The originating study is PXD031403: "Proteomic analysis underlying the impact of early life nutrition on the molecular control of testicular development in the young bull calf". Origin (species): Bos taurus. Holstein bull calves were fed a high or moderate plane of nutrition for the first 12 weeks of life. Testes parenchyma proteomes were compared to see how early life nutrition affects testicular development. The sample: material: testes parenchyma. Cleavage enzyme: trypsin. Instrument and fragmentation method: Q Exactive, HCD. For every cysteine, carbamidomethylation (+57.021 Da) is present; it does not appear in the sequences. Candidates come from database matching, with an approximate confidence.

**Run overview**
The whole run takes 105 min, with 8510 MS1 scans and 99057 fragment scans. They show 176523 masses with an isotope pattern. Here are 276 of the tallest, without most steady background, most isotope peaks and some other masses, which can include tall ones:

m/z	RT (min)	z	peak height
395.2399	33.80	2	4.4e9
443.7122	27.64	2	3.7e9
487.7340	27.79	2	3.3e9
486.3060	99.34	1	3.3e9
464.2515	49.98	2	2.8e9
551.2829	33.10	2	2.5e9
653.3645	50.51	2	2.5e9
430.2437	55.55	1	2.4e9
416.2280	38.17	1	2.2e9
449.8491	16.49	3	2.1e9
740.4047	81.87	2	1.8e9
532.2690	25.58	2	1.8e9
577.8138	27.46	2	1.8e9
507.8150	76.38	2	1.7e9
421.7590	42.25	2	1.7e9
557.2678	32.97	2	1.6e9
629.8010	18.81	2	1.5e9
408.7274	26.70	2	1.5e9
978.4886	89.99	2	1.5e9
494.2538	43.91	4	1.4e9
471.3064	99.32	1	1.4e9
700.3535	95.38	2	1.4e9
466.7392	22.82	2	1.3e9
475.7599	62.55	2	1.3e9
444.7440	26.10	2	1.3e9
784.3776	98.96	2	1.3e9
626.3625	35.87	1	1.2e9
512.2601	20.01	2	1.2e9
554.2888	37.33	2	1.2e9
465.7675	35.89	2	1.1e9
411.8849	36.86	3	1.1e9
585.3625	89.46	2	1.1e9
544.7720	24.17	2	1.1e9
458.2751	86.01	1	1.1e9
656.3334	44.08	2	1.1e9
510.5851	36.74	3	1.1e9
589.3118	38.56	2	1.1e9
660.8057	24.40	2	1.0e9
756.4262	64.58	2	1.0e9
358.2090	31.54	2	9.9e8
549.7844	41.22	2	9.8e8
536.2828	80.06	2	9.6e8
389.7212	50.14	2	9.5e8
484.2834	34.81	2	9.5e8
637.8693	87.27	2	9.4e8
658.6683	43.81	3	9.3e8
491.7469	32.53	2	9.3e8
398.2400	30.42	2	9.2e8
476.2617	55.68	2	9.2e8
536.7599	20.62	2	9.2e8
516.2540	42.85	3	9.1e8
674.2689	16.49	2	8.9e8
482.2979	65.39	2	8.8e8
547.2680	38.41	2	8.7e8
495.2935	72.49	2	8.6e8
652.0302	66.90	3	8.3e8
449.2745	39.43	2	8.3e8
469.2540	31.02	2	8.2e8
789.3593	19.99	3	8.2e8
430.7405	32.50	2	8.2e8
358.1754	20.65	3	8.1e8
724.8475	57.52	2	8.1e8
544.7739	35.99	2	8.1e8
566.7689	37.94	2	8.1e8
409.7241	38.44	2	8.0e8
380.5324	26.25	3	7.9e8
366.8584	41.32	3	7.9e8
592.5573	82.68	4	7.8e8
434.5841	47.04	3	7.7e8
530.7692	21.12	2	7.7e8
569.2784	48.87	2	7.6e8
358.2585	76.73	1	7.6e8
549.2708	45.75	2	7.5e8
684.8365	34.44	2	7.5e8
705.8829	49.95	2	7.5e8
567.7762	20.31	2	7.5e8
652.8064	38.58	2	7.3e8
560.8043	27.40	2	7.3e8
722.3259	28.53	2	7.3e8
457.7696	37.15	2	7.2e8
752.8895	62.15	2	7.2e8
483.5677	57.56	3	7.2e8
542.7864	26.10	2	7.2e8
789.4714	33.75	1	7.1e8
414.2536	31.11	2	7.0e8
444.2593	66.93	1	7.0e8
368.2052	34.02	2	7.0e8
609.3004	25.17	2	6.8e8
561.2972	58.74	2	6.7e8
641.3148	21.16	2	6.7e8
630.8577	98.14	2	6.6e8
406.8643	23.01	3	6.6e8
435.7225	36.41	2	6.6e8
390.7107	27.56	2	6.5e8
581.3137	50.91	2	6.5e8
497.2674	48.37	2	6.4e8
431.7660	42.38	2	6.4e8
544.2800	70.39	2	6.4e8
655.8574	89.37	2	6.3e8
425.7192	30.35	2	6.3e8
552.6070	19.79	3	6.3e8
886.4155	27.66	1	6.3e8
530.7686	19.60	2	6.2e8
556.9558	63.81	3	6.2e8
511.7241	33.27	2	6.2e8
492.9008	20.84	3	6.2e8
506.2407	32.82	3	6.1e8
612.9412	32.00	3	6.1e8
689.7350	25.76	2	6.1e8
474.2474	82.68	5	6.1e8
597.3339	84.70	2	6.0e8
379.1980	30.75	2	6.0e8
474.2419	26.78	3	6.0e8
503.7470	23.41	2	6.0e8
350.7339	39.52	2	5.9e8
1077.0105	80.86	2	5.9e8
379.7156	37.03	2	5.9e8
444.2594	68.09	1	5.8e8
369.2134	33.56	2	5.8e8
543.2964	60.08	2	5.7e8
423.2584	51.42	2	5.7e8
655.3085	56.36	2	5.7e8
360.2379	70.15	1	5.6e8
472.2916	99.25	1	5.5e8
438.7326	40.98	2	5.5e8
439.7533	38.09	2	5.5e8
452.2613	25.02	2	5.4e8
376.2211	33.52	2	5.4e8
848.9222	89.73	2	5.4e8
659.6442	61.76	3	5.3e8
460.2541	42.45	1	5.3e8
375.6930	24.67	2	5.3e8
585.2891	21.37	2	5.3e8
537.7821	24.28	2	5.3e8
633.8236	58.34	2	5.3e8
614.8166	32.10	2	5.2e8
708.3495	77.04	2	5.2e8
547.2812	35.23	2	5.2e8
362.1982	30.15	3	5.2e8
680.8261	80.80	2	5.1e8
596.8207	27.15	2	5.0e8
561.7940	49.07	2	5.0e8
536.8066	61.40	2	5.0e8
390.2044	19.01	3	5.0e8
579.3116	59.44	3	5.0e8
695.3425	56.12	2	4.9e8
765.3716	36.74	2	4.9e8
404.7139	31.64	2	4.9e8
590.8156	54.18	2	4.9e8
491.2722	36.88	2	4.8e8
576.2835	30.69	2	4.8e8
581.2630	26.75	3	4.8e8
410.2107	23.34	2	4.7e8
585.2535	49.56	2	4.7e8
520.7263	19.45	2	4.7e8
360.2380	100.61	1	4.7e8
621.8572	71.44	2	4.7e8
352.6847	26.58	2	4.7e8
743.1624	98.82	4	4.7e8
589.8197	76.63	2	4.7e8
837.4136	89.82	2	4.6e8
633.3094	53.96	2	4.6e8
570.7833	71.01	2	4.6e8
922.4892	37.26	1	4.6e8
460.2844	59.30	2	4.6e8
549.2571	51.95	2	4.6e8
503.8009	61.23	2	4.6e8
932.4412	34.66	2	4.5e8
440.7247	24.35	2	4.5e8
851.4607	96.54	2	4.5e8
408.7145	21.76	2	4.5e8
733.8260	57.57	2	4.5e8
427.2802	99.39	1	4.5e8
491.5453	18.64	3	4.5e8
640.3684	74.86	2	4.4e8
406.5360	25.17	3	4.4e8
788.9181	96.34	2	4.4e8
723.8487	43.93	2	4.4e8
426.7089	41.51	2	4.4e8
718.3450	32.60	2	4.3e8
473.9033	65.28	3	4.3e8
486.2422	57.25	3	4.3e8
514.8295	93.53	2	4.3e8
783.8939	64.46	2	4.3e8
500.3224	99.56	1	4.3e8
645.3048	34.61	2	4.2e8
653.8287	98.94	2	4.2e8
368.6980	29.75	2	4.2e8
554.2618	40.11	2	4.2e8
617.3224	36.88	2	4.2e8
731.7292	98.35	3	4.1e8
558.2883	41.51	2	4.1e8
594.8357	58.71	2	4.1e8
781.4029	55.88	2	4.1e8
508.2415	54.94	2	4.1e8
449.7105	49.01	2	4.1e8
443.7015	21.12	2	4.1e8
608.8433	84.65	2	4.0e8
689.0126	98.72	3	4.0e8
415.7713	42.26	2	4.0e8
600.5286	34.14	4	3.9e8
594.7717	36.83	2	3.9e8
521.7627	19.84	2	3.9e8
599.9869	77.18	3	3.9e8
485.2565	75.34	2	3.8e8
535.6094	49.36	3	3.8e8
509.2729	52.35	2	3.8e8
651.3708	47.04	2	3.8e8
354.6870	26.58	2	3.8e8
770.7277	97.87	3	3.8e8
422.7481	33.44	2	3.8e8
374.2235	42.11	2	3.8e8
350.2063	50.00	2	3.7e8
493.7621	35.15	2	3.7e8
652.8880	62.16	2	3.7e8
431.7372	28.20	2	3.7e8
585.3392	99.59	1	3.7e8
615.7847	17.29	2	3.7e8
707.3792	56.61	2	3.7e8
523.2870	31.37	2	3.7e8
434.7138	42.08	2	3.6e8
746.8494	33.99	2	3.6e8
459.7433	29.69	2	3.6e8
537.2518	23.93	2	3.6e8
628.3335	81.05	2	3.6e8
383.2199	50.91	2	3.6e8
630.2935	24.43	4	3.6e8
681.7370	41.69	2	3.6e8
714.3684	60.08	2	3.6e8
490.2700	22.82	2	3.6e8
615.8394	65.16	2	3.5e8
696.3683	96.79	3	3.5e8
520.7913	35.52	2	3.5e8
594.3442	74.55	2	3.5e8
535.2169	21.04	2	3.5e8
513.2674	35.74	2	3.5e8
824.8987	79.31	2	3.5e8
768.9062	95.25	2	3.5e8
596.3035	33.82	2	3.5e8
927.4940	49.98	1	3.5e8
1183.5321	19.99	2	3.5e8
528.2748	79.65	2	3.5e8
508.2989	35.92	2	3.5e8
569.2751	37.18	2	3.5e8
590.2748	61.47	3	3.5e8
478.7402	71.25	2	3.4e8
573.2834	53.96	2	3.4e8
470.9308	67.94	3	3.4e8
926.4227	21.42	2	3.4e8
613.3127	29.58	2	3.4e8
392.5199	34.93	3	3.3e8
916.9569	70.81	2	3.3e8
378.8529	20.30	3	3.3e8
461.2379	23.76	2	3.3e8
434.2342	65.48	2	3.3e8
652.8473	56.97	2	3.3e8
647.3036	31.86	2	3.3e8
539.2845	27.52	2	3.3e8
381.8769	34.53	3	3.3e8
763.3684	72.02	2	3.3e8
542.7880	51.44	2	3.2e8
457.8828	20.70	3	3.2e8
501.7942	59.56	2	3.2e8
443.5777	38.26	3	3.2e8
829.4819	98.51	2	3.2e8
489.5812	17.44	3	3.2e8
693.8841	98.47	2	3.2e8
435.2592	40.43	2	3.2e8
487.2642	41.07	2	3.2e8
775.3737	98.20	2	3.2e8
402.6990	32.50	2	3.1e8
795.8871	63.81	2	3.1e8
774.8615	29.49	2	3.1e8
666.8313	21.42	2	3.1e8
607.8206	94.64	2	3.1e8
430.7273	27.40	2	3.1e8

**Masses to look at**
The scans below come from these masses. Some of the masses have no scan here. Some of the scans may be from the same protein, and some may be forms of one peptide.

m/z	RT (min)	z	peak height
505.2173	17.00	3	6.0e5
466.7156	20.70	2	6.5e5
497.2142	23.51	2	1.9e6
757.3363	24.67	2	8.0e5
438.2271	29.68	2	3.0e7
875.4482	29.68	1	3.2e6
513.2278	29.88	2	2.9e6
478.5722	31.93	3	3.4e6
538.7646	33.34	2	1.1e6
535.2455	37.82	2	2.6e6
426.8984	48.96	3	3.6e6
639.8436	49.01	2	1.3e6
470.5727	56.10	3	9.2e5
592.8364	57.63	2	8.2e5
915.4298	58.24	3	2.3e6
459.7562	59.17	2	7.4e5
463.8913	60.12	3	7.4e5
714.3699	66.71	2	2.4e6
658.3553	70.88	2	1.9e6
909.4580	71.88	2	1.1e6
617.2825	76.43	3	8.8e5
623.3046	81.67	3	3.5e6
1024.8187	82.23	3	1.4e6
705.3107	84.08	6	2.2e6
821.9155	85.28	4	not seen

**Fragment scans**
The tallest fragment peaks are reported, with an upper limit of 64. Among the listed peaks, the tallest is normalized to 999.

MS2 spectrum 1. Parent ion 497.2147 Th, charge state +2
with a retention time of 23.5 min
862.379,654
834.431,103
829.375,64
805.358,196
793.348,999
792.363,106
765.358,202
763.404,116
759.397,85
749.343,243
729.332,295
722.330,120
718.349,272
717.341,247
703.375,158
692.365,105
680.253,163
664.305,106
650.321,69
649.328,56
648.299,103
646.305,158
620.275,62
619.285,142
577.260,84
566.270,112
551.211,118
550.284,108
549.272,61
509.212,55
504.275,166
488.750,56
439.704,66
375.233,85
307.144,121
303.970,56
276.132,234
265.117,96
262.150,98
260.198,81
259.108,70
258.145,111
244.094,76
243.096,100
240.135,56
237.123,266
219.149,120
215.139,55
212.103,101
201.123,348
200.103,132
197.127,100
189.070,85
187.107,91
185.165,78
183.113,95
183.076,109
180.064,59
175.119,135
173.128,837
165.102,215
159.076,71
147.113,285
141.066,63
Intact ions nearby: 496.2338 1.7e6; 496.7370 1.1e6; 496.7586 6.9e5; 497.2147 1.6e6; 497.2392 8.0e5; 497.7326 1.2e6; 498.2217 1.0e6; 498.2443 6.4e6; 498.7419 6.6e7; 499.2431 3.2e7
Likeliest peptide: MGGEDDELK
ID confidence: 0.99
Source protein: Nuclear inhibitor of protein phosphatase 1 (PPP1R8, Q28147)
Annotated peaks: y1+ 147.113; b2+ 189.070; y2+ 260.198; y7+ 805.358; y8+ 862.379

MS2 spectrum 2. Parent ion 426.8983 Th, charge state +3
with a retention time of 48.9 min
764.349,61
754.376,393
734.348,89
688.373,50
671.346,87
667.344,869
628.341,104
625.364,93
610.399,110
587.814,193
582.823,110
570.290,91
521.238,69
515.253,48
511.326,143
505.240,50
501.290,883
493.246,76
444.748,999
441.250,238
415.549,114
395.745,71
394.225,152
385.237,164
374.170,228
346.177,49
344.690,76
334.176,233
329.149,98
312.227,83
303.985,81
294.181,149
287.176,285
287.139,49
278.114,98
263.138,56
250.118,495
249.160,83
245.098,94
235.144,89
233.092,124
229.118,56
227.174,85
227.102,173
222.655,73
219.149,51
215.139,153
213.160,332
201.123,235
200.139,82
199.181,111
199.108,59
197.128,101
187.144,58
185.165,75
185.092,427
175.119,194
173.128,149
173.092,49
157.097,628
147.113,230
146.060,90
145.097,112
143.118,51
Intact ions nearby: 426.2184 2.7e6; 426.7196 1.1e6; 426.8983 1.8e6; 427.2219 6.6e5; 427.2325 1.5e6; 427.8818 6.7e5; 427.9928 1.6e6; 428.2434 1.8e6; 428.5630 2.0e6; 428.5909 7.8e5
Likeliest peptide: NYITVDELRR
ID confidence: 0.99
Source protein: Alpha-actinin-1 (ACTN1, Q3B7N2)
Annotated peaks: y1+ 175.119; y3++ 222.655; a2+ 250.118; b2+ 278.114; y4++ 287.176; y5++ 344.690; b3-NH3+ 374.170; y6++ 394.225; y7++ 444.748; y8++ 501.290; y9++ 582.823; y5-NH3+ 671.346; y5+ 688.373

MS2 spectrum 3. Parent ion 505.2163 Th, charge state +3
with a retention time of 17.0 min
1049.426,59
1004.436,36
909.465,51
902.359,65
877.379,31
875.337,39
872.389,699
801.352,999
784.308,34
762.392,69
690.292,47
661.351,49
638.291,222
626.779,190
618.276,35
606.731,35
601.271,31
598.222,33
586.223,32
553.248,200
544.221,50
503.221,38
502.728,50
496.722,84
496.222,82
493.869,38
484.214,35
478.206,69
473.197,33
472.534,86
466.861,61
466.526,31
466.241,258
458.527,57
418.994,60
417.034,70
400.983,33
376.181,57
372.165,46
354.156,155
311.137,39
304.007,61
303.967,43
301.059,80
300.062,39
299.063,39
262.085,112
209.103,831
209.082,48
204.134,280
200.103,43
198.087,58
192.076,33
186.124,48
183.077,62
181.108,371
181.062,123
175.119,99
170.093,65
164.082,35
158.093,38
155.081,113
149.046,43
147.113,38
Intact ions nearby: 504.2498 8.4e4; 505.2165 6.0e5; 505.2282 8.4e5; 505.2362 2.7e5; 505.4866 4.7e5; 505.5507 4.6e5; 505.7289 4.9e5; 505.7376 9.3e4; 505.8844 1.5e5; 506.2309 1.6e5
Likeliest peptide: NM[Oxidation]FTNQDRN[Deamidated]GDGK
ID confidence: 0.55
Other contenders: NM[Oxidation]FTN[Deamidated]QDRNGDGK, 0.35
Same sequence; the site is what is uncertain.
Source protein: Peptidyl-prolyl cis-trans isomerase FKBP9 (FKBP9, Q2KJC8)
Annotated peaks for the leading candidate: y1+ 147.113; y2-H2O+ 186.124; b2-CH4SO+ 198.087; y2+ 204.134; b2+ 262.085; y4+ 376.181; y5-H2O+ 473.197; y9++ 502.728; b8-H2O++ 503.221; y10++ 553.248; y11-NH3++ 618.276; y11++ 626.779; y8-H2O+ 872.389; y9+ 1004.436

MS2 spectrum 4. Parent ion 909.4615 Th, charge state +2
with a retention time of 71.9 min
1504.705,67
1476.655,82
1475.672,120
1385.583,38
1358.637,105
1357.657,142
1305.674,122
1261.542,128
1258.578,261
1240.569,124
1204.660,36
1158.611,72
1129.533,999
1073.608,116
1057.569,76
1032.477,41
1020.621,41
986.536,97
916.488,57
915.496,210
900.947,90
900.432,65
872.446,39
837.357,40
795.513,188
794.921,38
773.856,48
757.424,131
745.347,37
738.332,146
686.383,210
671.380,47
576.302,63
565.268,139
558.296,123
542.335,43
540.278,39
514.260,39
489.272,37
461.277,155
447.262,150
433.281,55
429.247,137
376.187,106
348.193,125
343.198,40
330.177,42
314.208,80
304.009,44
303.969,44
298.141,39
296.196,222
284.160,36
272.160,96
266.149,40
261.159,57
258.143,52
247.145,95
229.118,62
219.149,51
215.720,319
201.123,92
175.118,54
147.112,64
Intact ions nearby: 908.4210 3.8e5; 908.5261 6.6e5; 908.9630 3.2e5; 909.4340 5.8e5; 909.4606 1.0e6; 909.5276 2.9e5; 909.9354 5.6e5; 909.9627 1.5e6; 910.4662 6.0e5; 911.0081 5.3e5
Likeliest peptide: ISIFVEPCDAPQSVQK
ID confidence: 0.99
Source protein: Nuclear RNA export factor 3 (NXF3, Q0II93)
Annotated peaks: y1+ 147.112; b2+ 201.123; FV-CO internal 219.149; VE internal 229.118; FV internal 247.145; y2-NH3+ 258.143; IF internal 261.159; b3-H2O+ 296.196; b3+ 314.208; SIF internal 348.193; FVE internal 376.187; a4+ 433.281; SIFV internal 447.262; b4+ 461.277; IFVE internal 489.272; PQSVQ internal 540.278; b5-H2O+ 542.335; y10++ 565.268; b6-H2O+ 671.380; y6+ 686.383; y7+ 757.424; y8+ 872.446; prec-NH3++ 900.947; y9+ 1032.477; y10+ 1129.533; y11-H2O+ 1240.569; y11+ 1258.578; b12+ 1357.657; y13+ 1504.705

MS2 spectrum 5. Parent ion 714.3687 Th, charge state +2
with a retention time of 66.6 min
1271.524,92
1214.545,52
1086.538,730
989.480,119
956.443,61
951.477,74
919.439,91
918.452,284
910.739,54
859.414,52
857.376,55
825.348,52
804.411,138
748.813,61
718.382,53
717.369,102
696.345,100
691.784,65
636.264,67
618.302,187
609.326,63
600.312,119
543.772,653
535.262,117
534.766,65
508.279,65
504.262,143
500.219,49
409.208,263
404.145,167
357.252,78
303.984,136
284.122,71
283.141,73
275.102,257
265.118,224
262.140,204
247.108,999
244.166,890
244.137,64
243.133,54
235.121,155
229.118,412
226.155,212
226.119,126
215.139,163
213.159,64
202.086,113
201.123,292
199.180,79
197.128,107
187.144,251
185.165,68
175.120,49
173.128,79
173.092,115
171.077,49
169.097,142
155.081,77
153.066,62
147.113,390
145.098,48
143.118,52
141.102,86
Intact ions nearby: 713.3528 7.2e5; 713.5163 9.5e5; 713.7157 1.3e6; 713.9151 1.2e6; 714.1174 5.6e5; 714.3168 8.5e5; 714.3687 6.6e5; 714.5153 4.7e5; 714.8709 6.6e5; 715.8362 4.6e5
Likeliest peptide: DLLPANSVNPMTR
ID confidence: 0.99
Source protein: Serpin B6 (SERPINB6, O02739)
Annotated peaks: y1+ 175.120; a2+ 201.123; b2+ 229.118; PAN internal 283.141; y4+ 504.262; y10-H2O++ 534.766; y10-NH3++ 535.262; y10++ 543.772; y11++ 600.312; y5+ 618.302; y6+ 717.369; y7+ 804.411; y8+ 918.452; y9+ 989.480; y10+ 1086.538

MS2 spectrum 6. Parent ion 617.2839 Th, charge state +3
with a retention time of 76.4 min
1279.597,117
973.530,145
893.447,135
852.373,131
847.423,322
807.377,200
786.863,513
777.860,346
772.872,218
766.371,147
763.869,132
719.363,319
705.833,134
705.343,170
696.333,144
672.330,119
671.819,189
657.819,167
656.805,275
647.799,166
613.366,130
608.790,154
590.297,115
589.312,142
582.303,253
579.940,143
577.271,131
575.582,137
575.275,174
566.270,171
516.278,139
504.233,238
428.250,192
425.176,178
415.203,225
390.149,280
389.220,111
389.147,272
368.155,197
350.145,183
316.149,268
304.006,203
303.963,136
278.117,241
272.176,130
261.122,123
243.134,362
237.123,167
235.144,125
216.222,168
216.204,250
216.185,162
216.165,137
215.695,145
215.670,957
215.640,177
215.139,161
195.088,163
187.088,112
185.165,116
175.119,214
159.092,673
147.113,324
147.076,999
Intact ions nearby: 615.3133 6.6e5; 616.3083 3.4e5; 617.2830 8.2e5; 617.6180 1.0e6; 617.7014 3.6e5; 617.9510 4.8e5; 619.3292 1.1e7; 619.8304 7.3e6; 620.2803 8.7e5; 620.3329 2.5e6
Likeliest peptide: ETHGPLGDWRYPYMQ
ID confidence: 0.99
Source protein: Delta-1-pyrroline-5-carboxylate dehydrogenase, mitochondrial (ALDH4A1, A7YWE4)
Annotated peaks: y1+ 147.076; W immonium 159.092; y2+ 278.117; b3-H2O+ 350.145; b3+ 368.155; b4+ 425.176; b10-H2O++ 566.270; b10++ 575.275; b11-H2O++ 647.799; b11++ 656.805; b12-H2O++ 696.333; b13-H2O++ 777.860; b13++ 786.863

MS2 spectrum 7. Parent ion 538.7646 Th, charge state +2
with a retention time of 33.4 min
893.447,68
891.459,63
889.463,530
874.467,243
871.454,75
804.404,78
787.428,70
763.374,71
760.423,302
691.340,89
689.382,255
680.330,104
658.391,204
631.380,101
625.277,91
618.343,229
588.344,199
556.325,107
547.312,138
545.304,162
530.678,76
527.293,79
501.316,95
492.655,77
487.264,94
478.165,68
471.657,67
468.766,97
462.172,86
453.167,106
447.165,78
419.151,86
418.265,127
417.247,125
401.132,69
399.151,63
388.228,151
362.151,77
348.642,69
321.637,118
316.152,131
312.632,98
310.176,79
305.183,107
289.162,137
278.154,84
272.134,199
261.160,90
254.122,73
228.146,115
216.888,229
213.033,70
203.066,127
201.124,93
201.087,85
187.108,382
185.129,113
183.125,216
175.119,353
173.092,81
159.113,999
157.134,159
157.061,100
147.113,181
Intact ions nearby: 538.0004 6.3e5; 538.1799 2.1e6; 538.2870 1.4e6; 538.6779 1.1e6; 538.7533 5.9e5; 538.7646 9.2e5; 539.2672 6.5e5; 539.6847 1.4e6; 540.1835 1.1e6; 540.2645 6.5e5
Likeliest peptide: SDSELQIER
ID confidence: 0.99
Source protein: Peptidyl-prolyl cis-trans isomerase FKBP9 (FKBP9, Q2KJC8)
Annotated peaks: y1+ 175.119; b2+ 203.066; b4-H2O+ 401.132; y3+ 417.247; y4-H2O+ 527.293; y4+ 545.304; y5+ 658.391; y6+ 787.428; y7+ 874.467

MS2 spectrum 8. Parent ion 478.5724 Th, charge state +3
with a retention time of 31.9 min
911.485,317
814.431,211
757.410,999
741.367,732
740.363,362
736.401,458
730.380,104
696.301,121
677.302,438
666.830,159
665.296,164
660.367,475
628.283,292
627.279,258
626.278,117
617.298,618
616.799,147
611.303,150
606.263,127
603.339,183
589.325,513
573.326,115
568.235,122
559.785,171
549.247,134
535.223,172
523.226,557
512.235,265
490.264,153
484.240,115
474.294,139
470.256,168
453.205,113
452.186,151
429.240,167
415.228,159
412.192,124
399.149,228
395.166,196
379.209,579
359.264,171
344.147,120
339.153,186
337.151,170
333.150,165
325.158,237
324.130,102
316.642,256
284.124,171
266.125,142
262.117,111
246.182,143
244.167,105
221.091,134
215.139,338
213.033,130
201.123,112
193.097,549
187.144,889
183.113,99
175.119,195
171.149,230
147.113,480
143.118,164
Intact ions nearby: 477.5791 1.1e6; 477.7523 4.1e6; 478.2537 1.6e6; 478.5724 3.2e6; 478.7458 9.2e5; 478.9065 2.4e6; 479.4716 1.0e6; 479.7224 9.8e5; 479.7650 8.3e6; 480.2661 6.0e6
Likeliest peptide: AGEHQPGPADDLVK
ID confidence: 0.99
Source protein: Rab11 family-interacting protein 1 (RAB11FIP1, E1BKQ2)
Annotated peaks: y1+ 147.113; y2+ 246.182; b5++ 262.117; PAD internal 284.124; GEH internal 324.130; b7++ 339.153; DDL internal 344.147; y3+ 359.264; y7++ 379.209; b4+ 395.166; PADD internal 399.149; GEHQ internal 452.186; y4+ 474.294; PADDL internal 512.235; b5+ 523.226; y5+ 589.325; PADDLV internal 611.303; b7+ 677.302; y7+ 757.410; y8+ 814.431; y9+ 911.485

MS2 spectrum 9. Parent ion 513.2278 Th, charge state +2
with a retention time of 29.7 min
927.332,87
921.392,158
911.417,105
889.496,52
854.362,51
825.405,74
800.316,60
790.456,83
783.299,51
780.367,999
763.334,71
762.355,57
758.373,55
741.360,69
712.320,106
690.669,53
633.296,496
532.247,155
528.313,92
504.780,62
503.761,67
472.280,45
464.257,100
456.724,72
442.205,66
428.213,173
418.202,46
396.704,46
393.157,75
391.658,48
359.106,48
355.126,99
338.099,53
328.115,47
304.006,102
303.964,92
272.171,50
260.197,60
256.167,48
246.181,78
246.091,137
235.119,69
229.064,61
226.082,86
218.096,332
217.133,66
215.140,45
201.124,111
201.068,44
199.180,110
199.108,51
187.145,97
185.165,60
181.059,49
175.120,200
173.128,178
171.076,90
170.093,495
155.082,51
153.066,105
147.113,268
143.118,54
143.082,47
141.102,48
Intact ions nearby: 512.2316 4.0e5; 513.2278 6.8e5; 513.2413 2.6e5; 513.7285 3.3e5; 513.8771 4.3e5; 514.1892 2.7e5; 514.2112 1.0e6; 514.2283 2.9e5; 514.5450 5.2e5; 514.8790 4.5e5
Likeliest peptide: NMFTNQDR
ID confidence: 0.99
Source protein: Peptidyl-prolyl cis-trans isomerase FKBP9 (FKBP9, Q2KJC8)
Annotated peaks: y1+ 175.120; a2+ 218.096; b2-NH3+ 229.064; b2+ 246.091; b3+ 393.157; y3+ 418.202; y4+ 532.247; y5+ 633.296; y6-H2O+ 762.355; y6-NH3+ 763.334; y6+ 780.367; y7+ 911.417

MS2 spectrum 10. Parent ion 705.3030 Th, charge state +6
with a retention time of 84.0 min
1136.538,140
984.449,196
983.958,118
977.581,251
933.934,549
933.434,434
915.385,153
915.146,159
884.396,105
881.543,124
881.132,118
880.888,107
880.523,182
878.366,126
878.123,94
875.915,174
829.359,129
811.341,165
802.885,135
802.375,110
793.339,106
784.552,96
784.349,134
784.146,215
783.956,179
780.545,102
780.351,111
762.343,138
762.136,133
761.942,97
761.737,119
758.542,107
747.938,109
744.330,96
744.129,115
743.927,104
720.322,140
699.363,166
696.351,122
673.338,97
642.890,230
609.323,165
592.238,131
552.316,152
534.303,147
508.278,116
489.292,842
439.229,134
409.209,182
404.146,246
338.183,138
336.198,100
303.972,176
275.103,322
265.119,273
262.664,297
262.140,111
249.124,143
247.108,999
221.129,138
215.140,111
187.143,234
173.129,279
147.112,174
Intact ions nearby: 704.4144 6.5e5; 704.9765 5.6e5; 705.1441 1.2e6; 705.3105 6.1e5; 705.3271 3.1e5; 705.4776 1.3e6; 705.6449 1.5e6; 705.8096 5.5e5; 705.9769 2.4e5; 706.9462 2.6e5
Likeliest peptide: unknown

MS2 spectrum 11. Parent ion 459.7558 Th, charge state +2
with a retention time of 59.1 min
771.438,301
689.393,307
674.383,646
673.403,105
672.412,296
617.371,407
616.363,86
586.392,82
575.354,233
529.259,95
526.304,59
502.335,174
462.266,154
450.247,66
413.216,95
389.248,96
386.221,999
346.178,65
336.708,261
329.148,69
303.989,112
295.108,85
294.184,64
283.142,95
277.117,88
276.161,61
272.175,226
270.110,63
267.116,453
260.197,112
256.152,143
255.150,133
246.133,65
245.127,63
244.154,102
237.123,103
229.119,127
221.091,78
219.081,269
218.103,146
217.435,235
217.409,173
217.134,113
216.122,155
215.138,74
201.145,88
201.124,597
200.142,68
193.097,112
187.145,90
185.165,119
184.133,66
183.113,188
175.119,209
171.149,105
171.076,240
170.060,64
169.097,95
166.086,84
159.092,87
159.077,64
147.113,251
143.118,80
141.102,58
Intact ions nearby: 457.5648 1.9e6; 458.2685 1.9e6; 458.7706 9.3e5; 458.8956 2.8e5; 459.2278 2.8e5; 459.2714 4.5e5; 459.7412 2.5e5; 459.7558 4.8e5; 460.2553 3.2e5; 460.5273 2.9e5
Likeliest peptide: FPGDLITR
ID confidence: 0.99
Source protein: Nuclear RNA export factor 3 (NXF3, Q0II93)
Annotated peaks: y1+ 175.119; a2+ 217.134; b2+ 245.127; PGD internal 270.110; y2+ 276.161; y7++ 386.221; y3+ 389.248; y4+ 502.335; y5+ 617.371; y6+ 674.383; y7+ 771.438

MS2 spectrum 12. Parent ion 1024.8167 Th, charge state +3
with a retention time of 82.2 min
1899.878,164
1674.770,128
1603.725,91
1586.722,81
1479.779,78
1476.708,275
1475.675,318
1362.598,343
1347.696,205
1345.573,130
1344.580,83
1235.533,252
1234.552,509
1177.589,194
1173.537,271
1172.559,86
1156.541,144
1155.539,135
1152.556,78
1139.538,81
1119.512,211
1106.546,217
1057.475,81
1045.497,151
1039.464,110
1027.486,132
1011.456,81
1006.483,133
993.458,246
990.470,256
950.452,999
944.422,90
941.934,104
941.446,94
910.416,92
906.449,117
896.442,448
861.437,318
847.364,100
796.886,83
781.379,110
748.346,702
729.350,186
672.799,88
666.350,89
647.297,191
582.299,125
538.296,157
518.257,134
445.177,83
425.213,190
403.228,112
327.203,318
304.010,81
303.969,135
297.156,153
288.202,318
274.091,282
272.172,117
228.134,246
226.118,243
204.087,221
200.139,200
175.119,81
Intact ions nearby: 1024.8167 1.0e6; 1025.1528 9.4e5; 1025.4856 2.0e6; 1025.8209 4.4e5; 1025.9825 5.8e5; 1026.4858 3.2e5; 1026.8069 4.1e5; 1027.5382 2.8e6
Likeliest peptide: NLVSWESQTQPQAQLQDEEITEDDLR
ID confidence: 0.99
Source protein: Syntaxin-7 (STX7, Q3ZBT5)
Annotated peaks: y1+ 175.119; a2+ 200.139; QP internal 226.118; b2+ 228.134; y2+ 288.202; PQA internal 297.156; b3+ 327.203; y3+ 403.228; QPQA internal 425.213; y4+ 518.257; PQAQL internal 538.296; b5-H2O+ 582.299; y5+ 647.297; y11-H2O++ 672.799; b6+ 729.350; y6+ 748.346; y7+ 861.437; y16-H2O++ 941.446; y16-NH3++ 941.934; y16++ 950.452; y8+ 990.470; b9-H2O+ 1027.486; b9+ 1045.497; y9+ 1119.512; b10-H2O+ 1155.539; b10-NH3+ 1156.541; y20++ 1172.559; b10+ 1173.537; y10+ 1234.552; y11-H2O+ 1344.580; y11-NH3+ 1345.573; y11+ 1362.598; y12+ 1475.675; y13-NH3+ 1586.722; y13+ 1603.725; y14+ 1674.770; y16+ 1899.878

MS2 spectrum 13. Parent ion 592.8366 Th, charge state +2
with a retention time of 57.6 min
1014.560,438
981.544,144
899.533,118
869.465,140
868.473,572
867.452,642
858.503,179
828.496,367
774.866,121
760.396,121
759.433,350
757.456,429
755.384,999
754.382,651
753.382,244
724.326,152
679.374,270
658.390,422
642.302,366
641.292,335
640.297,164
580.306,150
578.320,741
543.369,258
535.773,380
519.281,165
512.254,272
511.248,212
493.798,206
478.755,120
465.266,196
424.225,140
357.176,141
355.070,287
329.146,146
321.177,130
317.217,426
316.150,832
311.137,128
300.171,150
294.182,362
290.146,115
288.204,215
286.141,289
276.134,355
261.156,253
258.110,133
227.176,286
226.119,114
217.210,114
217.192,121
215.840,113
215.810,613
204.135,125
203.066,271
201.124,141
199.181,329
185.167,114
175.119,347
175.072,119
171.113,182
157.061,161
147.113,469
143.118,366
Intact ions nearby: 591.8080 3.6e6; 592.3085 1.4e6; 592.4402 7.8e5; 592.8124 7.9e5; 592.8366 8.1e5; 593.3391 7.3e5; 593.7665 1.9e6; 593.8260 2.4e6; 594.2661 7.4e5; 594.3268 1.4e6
Likeliest peptide: AVDAAVDGVVIR
ID confidence: 0.99
Source protein: Inter-alpha-trypsin inhibitor heavy chain H1 (ITIH1, Q0VCM5)
Annotated peaks: a2+ 143.118; b2+ 171.113; y1+ 175.119; DAA internal 258.110; b3+ 286.141; y2+ 288.204; b4+ 357.176; y5+ 543.369; y6+ 658.390; y7+ 757.456; y8+ 828.496; y9+ 899.533; y10+ 1014.560

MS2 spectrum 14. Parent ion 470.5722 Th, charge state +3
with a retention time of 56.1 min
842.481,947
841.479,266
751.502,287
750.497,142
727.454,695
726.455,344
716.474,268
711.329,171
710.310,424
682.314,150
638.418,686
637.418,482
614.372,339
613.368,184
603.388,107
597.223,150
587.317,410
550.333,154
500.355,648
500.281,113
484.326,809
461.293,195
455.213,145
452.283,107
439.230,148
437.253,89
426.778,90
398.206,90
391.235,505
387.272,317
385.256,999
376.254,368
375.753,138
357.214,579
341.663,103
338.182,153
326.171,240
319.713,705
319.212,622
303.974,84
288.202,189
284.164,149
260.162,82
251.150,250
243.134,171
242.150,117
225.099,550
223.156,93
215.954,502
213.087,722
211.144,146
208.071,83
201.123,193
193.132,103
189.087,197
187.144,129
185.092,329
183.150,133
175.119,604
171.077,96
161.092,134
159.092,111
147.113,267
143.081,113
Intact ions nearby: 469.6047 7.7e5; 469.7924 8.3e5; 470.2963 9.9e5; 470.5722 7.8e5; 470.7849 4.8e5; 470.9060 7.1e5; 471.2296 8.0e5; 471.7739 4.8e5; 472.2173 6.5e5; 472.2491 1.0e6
Likeliest peptide: ASDHEGLLSDPLR
ID confidence: 0.99
Source protein: Rab11 family-interacting protein 1 (RAB11FIP1, E1BKQ2)
Annotated peaks: y1+ 175.119; y3++ 193.132; y2+ 288.202; y3+ 385.256; y4+ 500.281; y5+ 587.317; b6+ 597.223; a7+ 682.314; b7+ 710.310
Further peaks fit a co-eluting peptide: SHIVIPFK (2+, m/z 470.78): y1+ 147.113; b2+ 225.099; b3+ 338.182; y3+ 391.235; b4+ 437.253; b5+ 550.333; y5+ 603.388; y6+ 716.474

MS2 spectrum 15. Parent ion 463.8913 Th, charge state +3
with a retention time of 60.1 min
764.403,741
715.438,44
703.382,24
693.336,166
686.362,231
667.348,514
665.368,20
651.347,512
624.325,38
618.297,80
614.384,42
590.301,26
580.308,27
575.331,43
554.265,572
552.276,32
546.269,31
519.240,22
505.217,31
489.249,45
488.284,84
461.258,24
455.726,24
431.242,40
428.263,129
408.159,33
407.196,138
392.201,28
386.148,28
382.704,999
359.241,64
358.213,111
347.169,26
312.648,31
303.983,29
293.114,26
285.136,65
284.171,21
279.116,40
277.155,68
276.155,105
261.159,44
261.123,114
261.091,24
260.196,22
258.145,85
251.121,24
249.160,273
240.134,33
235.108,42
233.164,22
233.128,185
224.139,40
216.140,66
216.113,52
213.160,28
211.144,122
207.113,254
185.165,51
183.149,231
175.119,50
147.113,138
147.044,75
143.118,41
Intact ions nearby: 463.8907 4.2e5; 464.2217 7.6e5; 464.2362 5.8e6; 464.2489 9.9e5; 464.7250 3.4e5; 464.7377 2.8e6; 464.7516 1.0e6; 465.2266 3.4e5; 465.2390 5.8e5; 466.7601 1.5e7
Likeliest peptide: FHYGFNSNYLK
ID confidence: 0.40
Source protein: Epoxide hydrolase 1 (EPHX1, A0A3Q1M9R4), if the peptide is right
Annotated peaks: y1+ 147.113; y2+ 260.196; b2+ 285.136; b4+ 505.217; y5+ 624.325
Further peaks fit a co-eluting peptide: YPIFMEK (2+, m/z 464.24): b2+ 261.123; y2+ 276.155; y3+ 407.196; y4+ 554.265; y5+ 667.348; y6+ 764.403

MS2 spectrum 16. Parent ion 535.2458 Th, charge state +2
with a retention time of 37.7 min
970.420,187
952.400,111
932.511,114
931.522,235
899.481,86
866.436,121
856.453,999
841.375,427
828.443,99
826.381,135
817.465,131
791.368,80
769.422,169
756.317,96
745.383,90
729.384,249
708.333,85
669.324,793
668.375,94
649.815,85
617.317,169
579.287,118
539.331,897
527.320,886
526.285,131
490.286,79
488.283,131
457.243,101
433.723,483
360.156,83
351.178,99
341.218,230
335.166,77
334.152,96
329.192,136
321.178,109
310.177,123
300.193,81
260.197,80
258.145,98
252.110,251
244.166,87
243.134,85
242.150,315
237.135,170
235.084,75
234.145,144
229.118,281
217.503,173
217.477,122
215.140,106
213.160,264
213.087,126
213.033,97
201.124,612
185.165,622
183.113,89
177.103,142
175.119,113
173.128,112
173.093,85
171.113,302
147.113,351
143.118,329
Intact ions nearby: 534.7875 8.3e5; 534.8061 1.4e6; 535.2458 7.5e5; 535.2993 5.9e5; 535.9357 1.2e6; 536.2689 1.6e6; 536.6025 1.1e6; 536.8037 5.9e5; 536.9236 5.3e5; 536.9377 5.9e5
Likeliest peptide: VEGDPDFYK
ID confidence: 0.99
Source protein: Spondin-1 (SPON1, Q9GLX9)
Annotated peaks: y1+ 147.113; a2+ 201.124; b2+ 229.118; a3+ 258.145; y2+ 310.177; y5++ 335.166; PDF internal 360.156; y3+ 457.243; y5+ 669.324; y7+ 841.375; y8-H2O+ 952.400; y8+ 970.420

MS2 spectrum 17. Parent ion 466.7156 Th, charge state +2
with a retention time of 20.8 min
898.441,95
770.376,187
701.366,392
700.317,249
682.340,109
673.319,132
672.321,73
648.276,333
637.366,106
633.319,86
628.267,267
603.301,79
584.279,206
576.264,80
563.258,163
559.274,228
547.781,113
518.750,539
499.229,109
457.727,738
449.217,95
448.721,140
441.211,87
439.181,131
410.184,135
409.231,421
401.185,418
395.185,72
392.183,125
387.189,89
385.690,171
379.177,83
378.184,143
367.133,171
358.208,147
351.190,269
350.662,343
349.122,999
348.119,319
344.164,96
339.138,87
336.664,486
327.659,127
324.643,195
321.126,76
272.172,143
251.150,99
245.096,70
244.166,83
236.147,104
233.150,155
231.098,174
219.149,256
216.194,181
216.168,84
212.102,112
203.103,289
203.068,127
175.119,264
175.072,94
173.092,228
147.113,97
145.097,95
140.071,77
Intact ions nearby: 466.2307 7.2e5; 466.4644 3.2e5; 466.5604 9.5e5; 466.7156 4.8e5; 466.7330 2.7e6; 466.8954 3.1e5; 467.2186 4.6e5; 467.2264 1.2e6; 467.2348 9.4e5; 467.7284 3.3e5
Likeliest peptide: no reliable match

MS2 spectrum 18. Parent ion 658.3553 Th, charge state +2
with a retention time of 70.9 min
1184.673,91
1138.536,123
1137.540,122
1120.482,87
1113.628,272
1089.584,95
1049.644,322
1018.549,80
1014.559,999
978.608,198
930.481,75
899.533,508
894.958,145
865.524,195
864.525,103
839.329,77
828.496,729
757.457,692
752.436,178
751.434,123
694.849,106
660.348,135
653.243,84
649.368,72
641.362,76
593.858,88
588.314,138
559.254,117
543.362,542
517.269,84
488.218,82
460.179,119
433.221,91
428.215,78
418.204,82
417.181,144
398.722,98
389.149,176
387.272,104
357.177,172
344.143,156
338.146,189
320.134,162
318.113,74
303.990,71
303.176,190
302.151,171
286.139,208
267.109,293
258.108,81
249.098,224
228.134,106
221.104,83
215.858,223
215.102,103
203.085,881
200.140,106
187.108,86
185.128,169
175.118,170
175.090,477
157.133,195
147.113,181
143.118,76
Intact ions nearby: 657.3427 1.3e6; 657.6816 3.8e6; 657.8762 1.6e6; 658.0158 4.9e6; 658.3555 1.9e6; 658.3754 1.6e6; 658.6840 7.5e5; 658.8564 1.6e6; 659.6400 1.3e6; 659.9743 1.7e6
Compared with scan 13, this peptide measures about 131.04 Da heavier. Recurring here: that scan's y1+, y5+, y7+, y8+, y9+ and y10+. Moved by the same mass: scan 13's b2+ to 302.151 (b3+ here), b3+ to 417.181 (b4+ here), b4+ to 488.218 (b5+ here).
Likeliest peptide: MAVDAAVDGVVIR
ID confidence: 0.99
Source protein: Inter-alpha-trypsin inhibitor heavy chain H1 (ITIH1, Q0VCM5)
Annotated peaks: a2+ 175.090; y1+ 175.118; VD-CO internal 187.108; b2+ 203.085; VD internal 215.102; DAA internal 258.108; AVD internal 286.139; b3+ 302.151; AVDA internal 357.177; y3+ 387.272; b4+ 417.181; b5+ 488.218; y5+ 543.362; b6+ 559.254; y6-NH3+ 641.362; y7+ 757.457; y8+ 828.496; y9+ 899.533; y10+ 1014.559; y11+ 1113.628; y12+ 1184.673

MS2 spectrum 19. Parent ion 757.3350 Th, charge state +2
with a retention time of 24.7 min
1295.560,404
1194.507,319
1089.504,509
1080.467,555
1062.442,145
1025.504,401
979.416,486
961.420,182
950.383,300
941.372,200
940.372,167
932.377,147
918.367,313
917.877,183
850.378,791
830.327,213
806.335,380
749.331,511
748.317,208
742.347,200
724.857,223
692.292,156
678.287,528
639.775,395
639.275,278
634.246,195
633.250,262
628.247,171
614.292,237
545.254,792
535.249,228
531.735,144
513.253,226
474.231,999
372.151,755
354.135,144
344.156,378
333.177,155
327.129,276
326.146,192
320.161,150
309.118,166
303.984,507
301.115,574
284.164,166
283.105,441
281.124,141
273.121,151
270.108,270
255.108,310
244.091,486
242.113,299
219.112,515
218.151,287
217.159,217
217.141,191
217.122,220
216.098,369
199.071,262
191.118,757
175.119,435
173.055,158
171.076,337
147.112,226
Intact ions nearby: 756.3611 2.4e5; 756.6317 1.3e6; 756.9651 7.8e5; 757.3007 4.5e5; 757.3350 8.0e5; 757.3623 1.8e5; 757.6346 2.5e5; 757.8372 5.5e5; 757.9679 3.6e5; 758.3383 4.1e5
Likeliest peptide: AFTNTETGTEEDAK
ID confidence: 0.99
Source protein: SAMD9 protein (SAMD9, A7E380)
Annotated peaks: y1+ 147.112; a2+ 191.118; y2+ 218.151; b2+ 219.112; b3+ 320.161; y3+ 333.177; y10-H2O++ 531.735; b5+ 535.249; y12-H2O++ 639.275; y12-NH3++ 639.775; y7+ 749.331; y8+ 850.378; y9-H2O+ 961.420; y9+ 979.416; y10+ 1080.467; y11+ 1194.507; y12+ 1295.560

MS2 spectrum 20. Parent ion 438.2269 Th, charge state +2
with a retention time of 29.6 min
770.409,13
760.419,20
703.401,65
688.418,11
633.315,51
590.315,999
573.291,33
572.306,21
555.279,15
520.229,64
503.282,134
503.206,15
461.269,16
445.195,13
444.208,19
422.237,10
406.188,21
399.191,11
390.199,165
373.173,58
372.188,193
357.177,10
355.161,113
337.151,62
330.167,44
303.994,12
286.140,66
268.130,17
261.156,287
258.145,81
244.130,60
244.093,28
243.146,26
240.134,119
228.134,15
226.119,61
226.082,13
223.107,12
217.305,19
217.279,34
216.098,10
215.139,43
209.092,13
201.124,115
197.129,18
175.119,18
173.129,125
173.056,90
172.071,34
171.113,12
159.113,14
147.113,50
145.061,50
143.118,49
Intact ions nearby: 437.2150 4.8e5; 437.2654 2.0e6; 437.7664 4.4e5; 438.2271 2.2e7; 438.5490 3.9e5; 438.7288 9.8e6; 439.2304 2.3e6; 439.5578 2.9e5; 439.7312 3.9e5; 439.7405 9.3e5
Likeliest peptide: DGISIENK
ID confidence: 0.99
Source protein: Peptidyl-prolyl cis-trans isomerase FKBP9 (FKBP9, Q2KJC8)
Annotated peaks: GI-CO internal 143.118; a2+ 145.061; y1+ 147.113; GI internal 171.113; b2+ 173.056; IS-CO internal 173.129; IS internal 201.124; EN-CO internal 216.098; EN-H2O internal 226.082; y2-H2O+ 243.146; EN internal 244.093; y2-NH3+ 244.130; a3+ 258.145; y2+ 261.156; b3-H2O+ 268.130; b3+ 286.140; SIE internal 330.167; b4-H2O+ 355.161; IEN internal 357.177; y3-H2O+ 372.188; b4+ 373.173; y3+ 390.199; SIEN internal 444.208; y4+ 503.282; y5-H2O+ 572.306; y5-NH3+ 573.291; y5+ 590.315; y6+ 703.401; y7+ 760.419

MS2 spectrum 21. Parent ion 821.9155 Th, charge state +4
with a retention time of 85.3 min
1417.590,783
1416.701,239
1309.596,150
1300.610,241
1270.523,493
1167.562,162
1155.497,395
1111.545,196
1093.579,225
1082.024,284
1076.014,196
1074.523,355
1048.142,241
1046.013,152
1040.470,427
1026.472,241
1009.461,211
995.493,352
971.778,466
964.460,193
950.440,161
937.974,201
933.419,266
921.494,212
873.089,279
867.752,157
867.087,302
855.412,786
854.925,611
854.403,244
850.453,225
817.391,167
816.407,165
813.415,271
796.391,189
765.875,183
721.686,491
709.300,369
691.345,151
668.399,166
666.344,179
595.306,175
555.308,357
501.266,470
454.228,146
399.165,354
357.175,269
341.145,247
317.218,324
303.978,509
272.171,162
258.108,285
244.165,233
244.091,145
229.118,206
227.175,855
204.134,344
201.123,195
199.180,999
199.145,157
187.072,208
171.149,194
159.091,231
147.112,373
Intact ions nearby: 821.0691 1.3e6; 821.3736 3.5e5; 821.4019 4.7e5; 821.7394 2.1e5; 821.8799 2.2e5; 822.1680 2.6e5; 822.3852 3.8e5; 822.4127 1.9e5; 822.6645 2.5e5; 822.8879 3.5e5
Likeliest peptide: VVQDLIPWDAGTDSGVTYESPNKPTIPQEK
ID confidence: 0.90
Source protein: Spondin-1 (SPON1, Q9GLX9)
Annotated peaks: y1+ 147.112; W immonium 159.091; a2+ 171.149; b2+ 199.145; DAG internal 244.091; QDL internal 357.175; PWD internal 399.165; y4+ 501.266; b5+ 555.308; PTIPQE internal 666.344; b6+ 668.399; y14++ 816.407; y24+++ 873.089; y17++ 937.974; y18++ 995.493; y19++ 1046.013; y20++ 1074.523; y22++ 1167.562; y24-NH3++ 1300.610

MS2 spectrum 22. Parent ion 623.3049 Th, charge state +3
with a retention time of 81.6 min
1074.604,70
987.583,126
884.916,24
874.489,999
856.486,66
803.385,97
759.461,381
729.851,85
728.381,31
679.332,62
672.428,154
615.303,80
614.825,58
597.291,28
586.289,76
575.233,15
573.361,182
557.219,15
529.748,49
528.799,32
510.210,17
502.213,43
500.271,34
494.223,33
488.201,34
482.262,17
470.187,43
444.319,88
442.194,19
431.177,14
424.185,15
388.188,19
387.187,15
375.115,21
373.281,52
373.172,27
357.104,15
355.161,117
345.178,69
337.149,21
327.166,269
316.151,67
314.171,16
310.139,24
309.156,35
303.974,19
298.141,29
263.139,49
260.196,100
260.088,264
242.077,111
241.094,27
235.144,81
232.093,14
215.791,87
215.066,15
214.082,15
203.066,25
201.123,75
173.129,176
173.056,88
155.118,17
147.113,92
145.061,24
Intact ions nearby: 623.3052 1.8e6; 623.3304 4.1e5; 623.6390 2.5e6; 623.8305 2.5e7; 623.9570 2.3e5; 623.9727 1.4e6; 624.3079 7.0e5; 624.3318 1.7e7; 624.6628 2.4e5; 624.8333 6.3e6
Likeliest peptide: VYFTWLAPDEEDRAR
ID confidence: 0.90
Source protein: Coatomer protein complex, subunit gamma 1 (COPG, Q0V888)
Annotated peaks: a2+ 235.144; b2+ 263.139; y6++ 388.188; y8++ 494.223; y9++ 529.748; y10++ 586.289; y11++ 679.332; y12++ 729.851; y13++ 803.385; y14++ 884.916
Further peaks fit a co-eluting peptide: GDSLDSVEALIK (2+, m/z 623.83): y1+ 147.113; b2+ 173.056; b3+ 260.088; y2+ 260.196; b4+ 373.172; y3+ 373.281; y4+ 444.319; b5+ 488.201; y5+ 573.361; b6+ 575.233; y6+ 672.428; y7+ 759.461; y8+ 874.489; y10+ 1074.604

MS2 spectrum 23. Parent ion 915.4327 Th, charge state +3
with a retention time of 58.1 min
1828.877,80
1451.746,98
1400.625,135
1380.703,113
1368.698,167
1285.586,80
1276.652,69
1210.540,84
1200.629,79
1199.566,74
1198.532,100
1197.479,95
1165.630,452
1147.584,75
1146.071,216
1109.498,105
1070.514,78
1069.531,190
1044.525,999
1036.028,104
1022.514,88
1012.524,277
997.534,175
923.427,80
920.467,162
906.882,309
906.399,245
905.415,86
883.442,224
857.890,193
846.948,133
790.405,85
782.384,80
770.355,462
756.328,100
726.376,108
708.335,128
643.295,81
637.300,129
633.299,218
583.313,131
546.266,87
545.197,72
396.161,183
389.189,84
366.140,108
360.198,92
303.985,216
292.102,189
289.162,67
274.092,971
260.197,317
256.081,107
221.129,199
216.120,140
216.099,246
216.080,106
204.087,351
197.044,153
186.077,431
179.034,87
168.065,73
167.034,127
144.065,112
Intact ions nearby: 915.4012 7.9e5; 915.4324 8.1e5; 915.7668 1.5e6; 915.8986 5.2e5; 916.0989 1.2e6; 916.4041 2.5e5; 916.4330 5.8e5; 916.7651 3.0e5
Likeliest peptide: TFM[Oxidation]LQASQPAPTHSSLDIK with O-linked sugar of composition HexNAc1Hex1NeuAc1 (+656.228 Da); the site is not settled
ID confidence: 0.90
Source protein: Inter-alpha-trypsin inhibitor heavy chain H1 (ITIH1, Q0VCM5)
Annotated peaks: HexNAc fragment 144.065; HexNAc-2H2O 168.065; HexNAc-H2O 186.077; HexNAc 204.087; SQ internal 216.099; a2+ 221.129; y2+ 260.197; NeuAc-H2O 274.092; NeuAc 292.102; HexHexNAc 366.140; b3+ 396.161; y11++ 583.313; b5+ 637.300; b6+ 708.335; y14++ 726.376; y15++ 790.405; y16++ 846.948; y8-NH3+ 883.442; b8-H2O+ 905.415; b8-NH3+ 906.399; y17++ 920.467; b8+ 923.427; y9+ 997.534; Y0++ 1044.525; Y1++ 1146.071; y11+ 1165.630; y12-NH3+ 1276.652; y13+ 1380.703; y14+ 1451.746

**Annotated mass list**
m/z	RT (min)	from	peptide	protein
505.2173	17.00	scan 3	NM[Oxidation]FTNQDRN[Deamidated]GDGK (site uncertain)	FKBP9
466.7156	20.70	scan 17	unknown	-
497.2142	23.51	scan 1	MGGEDDELK	PPP1R8
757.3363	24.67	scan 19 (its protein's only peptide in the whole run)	AFTNTETGTEEDAK	SAMD9 (rests on one peptide)
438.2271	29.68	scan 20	DGISIENK	FKBP9
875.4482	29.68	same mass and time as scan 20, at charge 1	DGISIENK	FKBP9
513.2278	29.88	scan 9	NMFTNQDR	FKBP9
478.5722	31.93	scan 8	AGEHQPGPADDLVK	RAB11FIP1
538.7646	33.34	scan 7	SDSELQIER	FKBP9
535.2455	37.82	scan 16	VEGDPDFYK	SPON1
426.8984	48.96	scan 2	NYITVDELRR	ACTN1
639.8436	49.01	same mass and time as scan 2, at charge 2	NYITVDELRR	ACTN1
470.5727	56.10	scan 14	ASDHEGLLSDPLR	RAB11FIP1
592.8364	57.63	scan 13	AVDAAVDGVVIR	ITIH1
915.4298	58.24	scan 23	TFM[Oxidation]LQASQPAPTHSSLDIK, carrying O-linked sugar of composition HexNAc1Hex1NeuAc1 (+656.228 Da) at an undetermined site	ITIH1
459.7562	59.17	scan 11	FPGDLITR	NXF3
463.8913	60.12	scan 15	FHYGFNSNYLK (only a guess)	EPHX1, if the peptide is right
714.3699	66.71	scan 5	DLLPANSVNPMTR	SERPINB6
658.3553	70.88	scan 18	MAVDAAVDGVVIR	ITIH1
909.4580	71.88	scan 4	ISIFVEPCDAPQSVQK	NXF3
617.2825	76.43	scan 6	ETHGPLGDWRYPYMQ	ALDH4A1
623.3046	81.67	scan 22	VYFTWLAPDEEDRAR	COPG
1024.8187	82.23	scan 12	NLVSWESQTQPQAQLQDEEITEDDLR	STX7
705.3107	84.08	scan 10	unknown	-
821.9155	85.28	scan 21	VVQDLIPWDAGTDSGVTYESPNKPTIPQEK	SPON1

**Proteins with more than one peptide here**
- Scans 3, 7, 9 and 20: 4 peptides of Peptidyl-prolyl cis-trans isomerase FKBP9 (FKBP9, Q2KJC8). These scans cover residues 36-44, 262-269 and 544-556 of its 574 residues.
- Scans 4 and 11: 2 peptides of Nuclear RNA export factor 3 (NXF3, Q0II93). These scans cover residues 169-184 and 196-203 of its 529 residues.
- Scans 8 and 14: 2 peptides of Rab11 family-interacting protein 1 (RAB11FIP1, E1BKQ2). These scans cover residues 467-480 and 899-911 of its 1220 residues.
- Scans 13, 18 and 23: 3 peptides of Inter-alpha-trypsin inhibitor heavy chain H1 (ITIH1, Q0VCM5). These scans cover residues 37-49 and 637-655 of its 906 residues.
- Scans 16 and 21: 2 peptides of Spondin-1 (SPON1, Q9GLX9). These scans cover residues 65-73 and 346-375 of its 807 residues.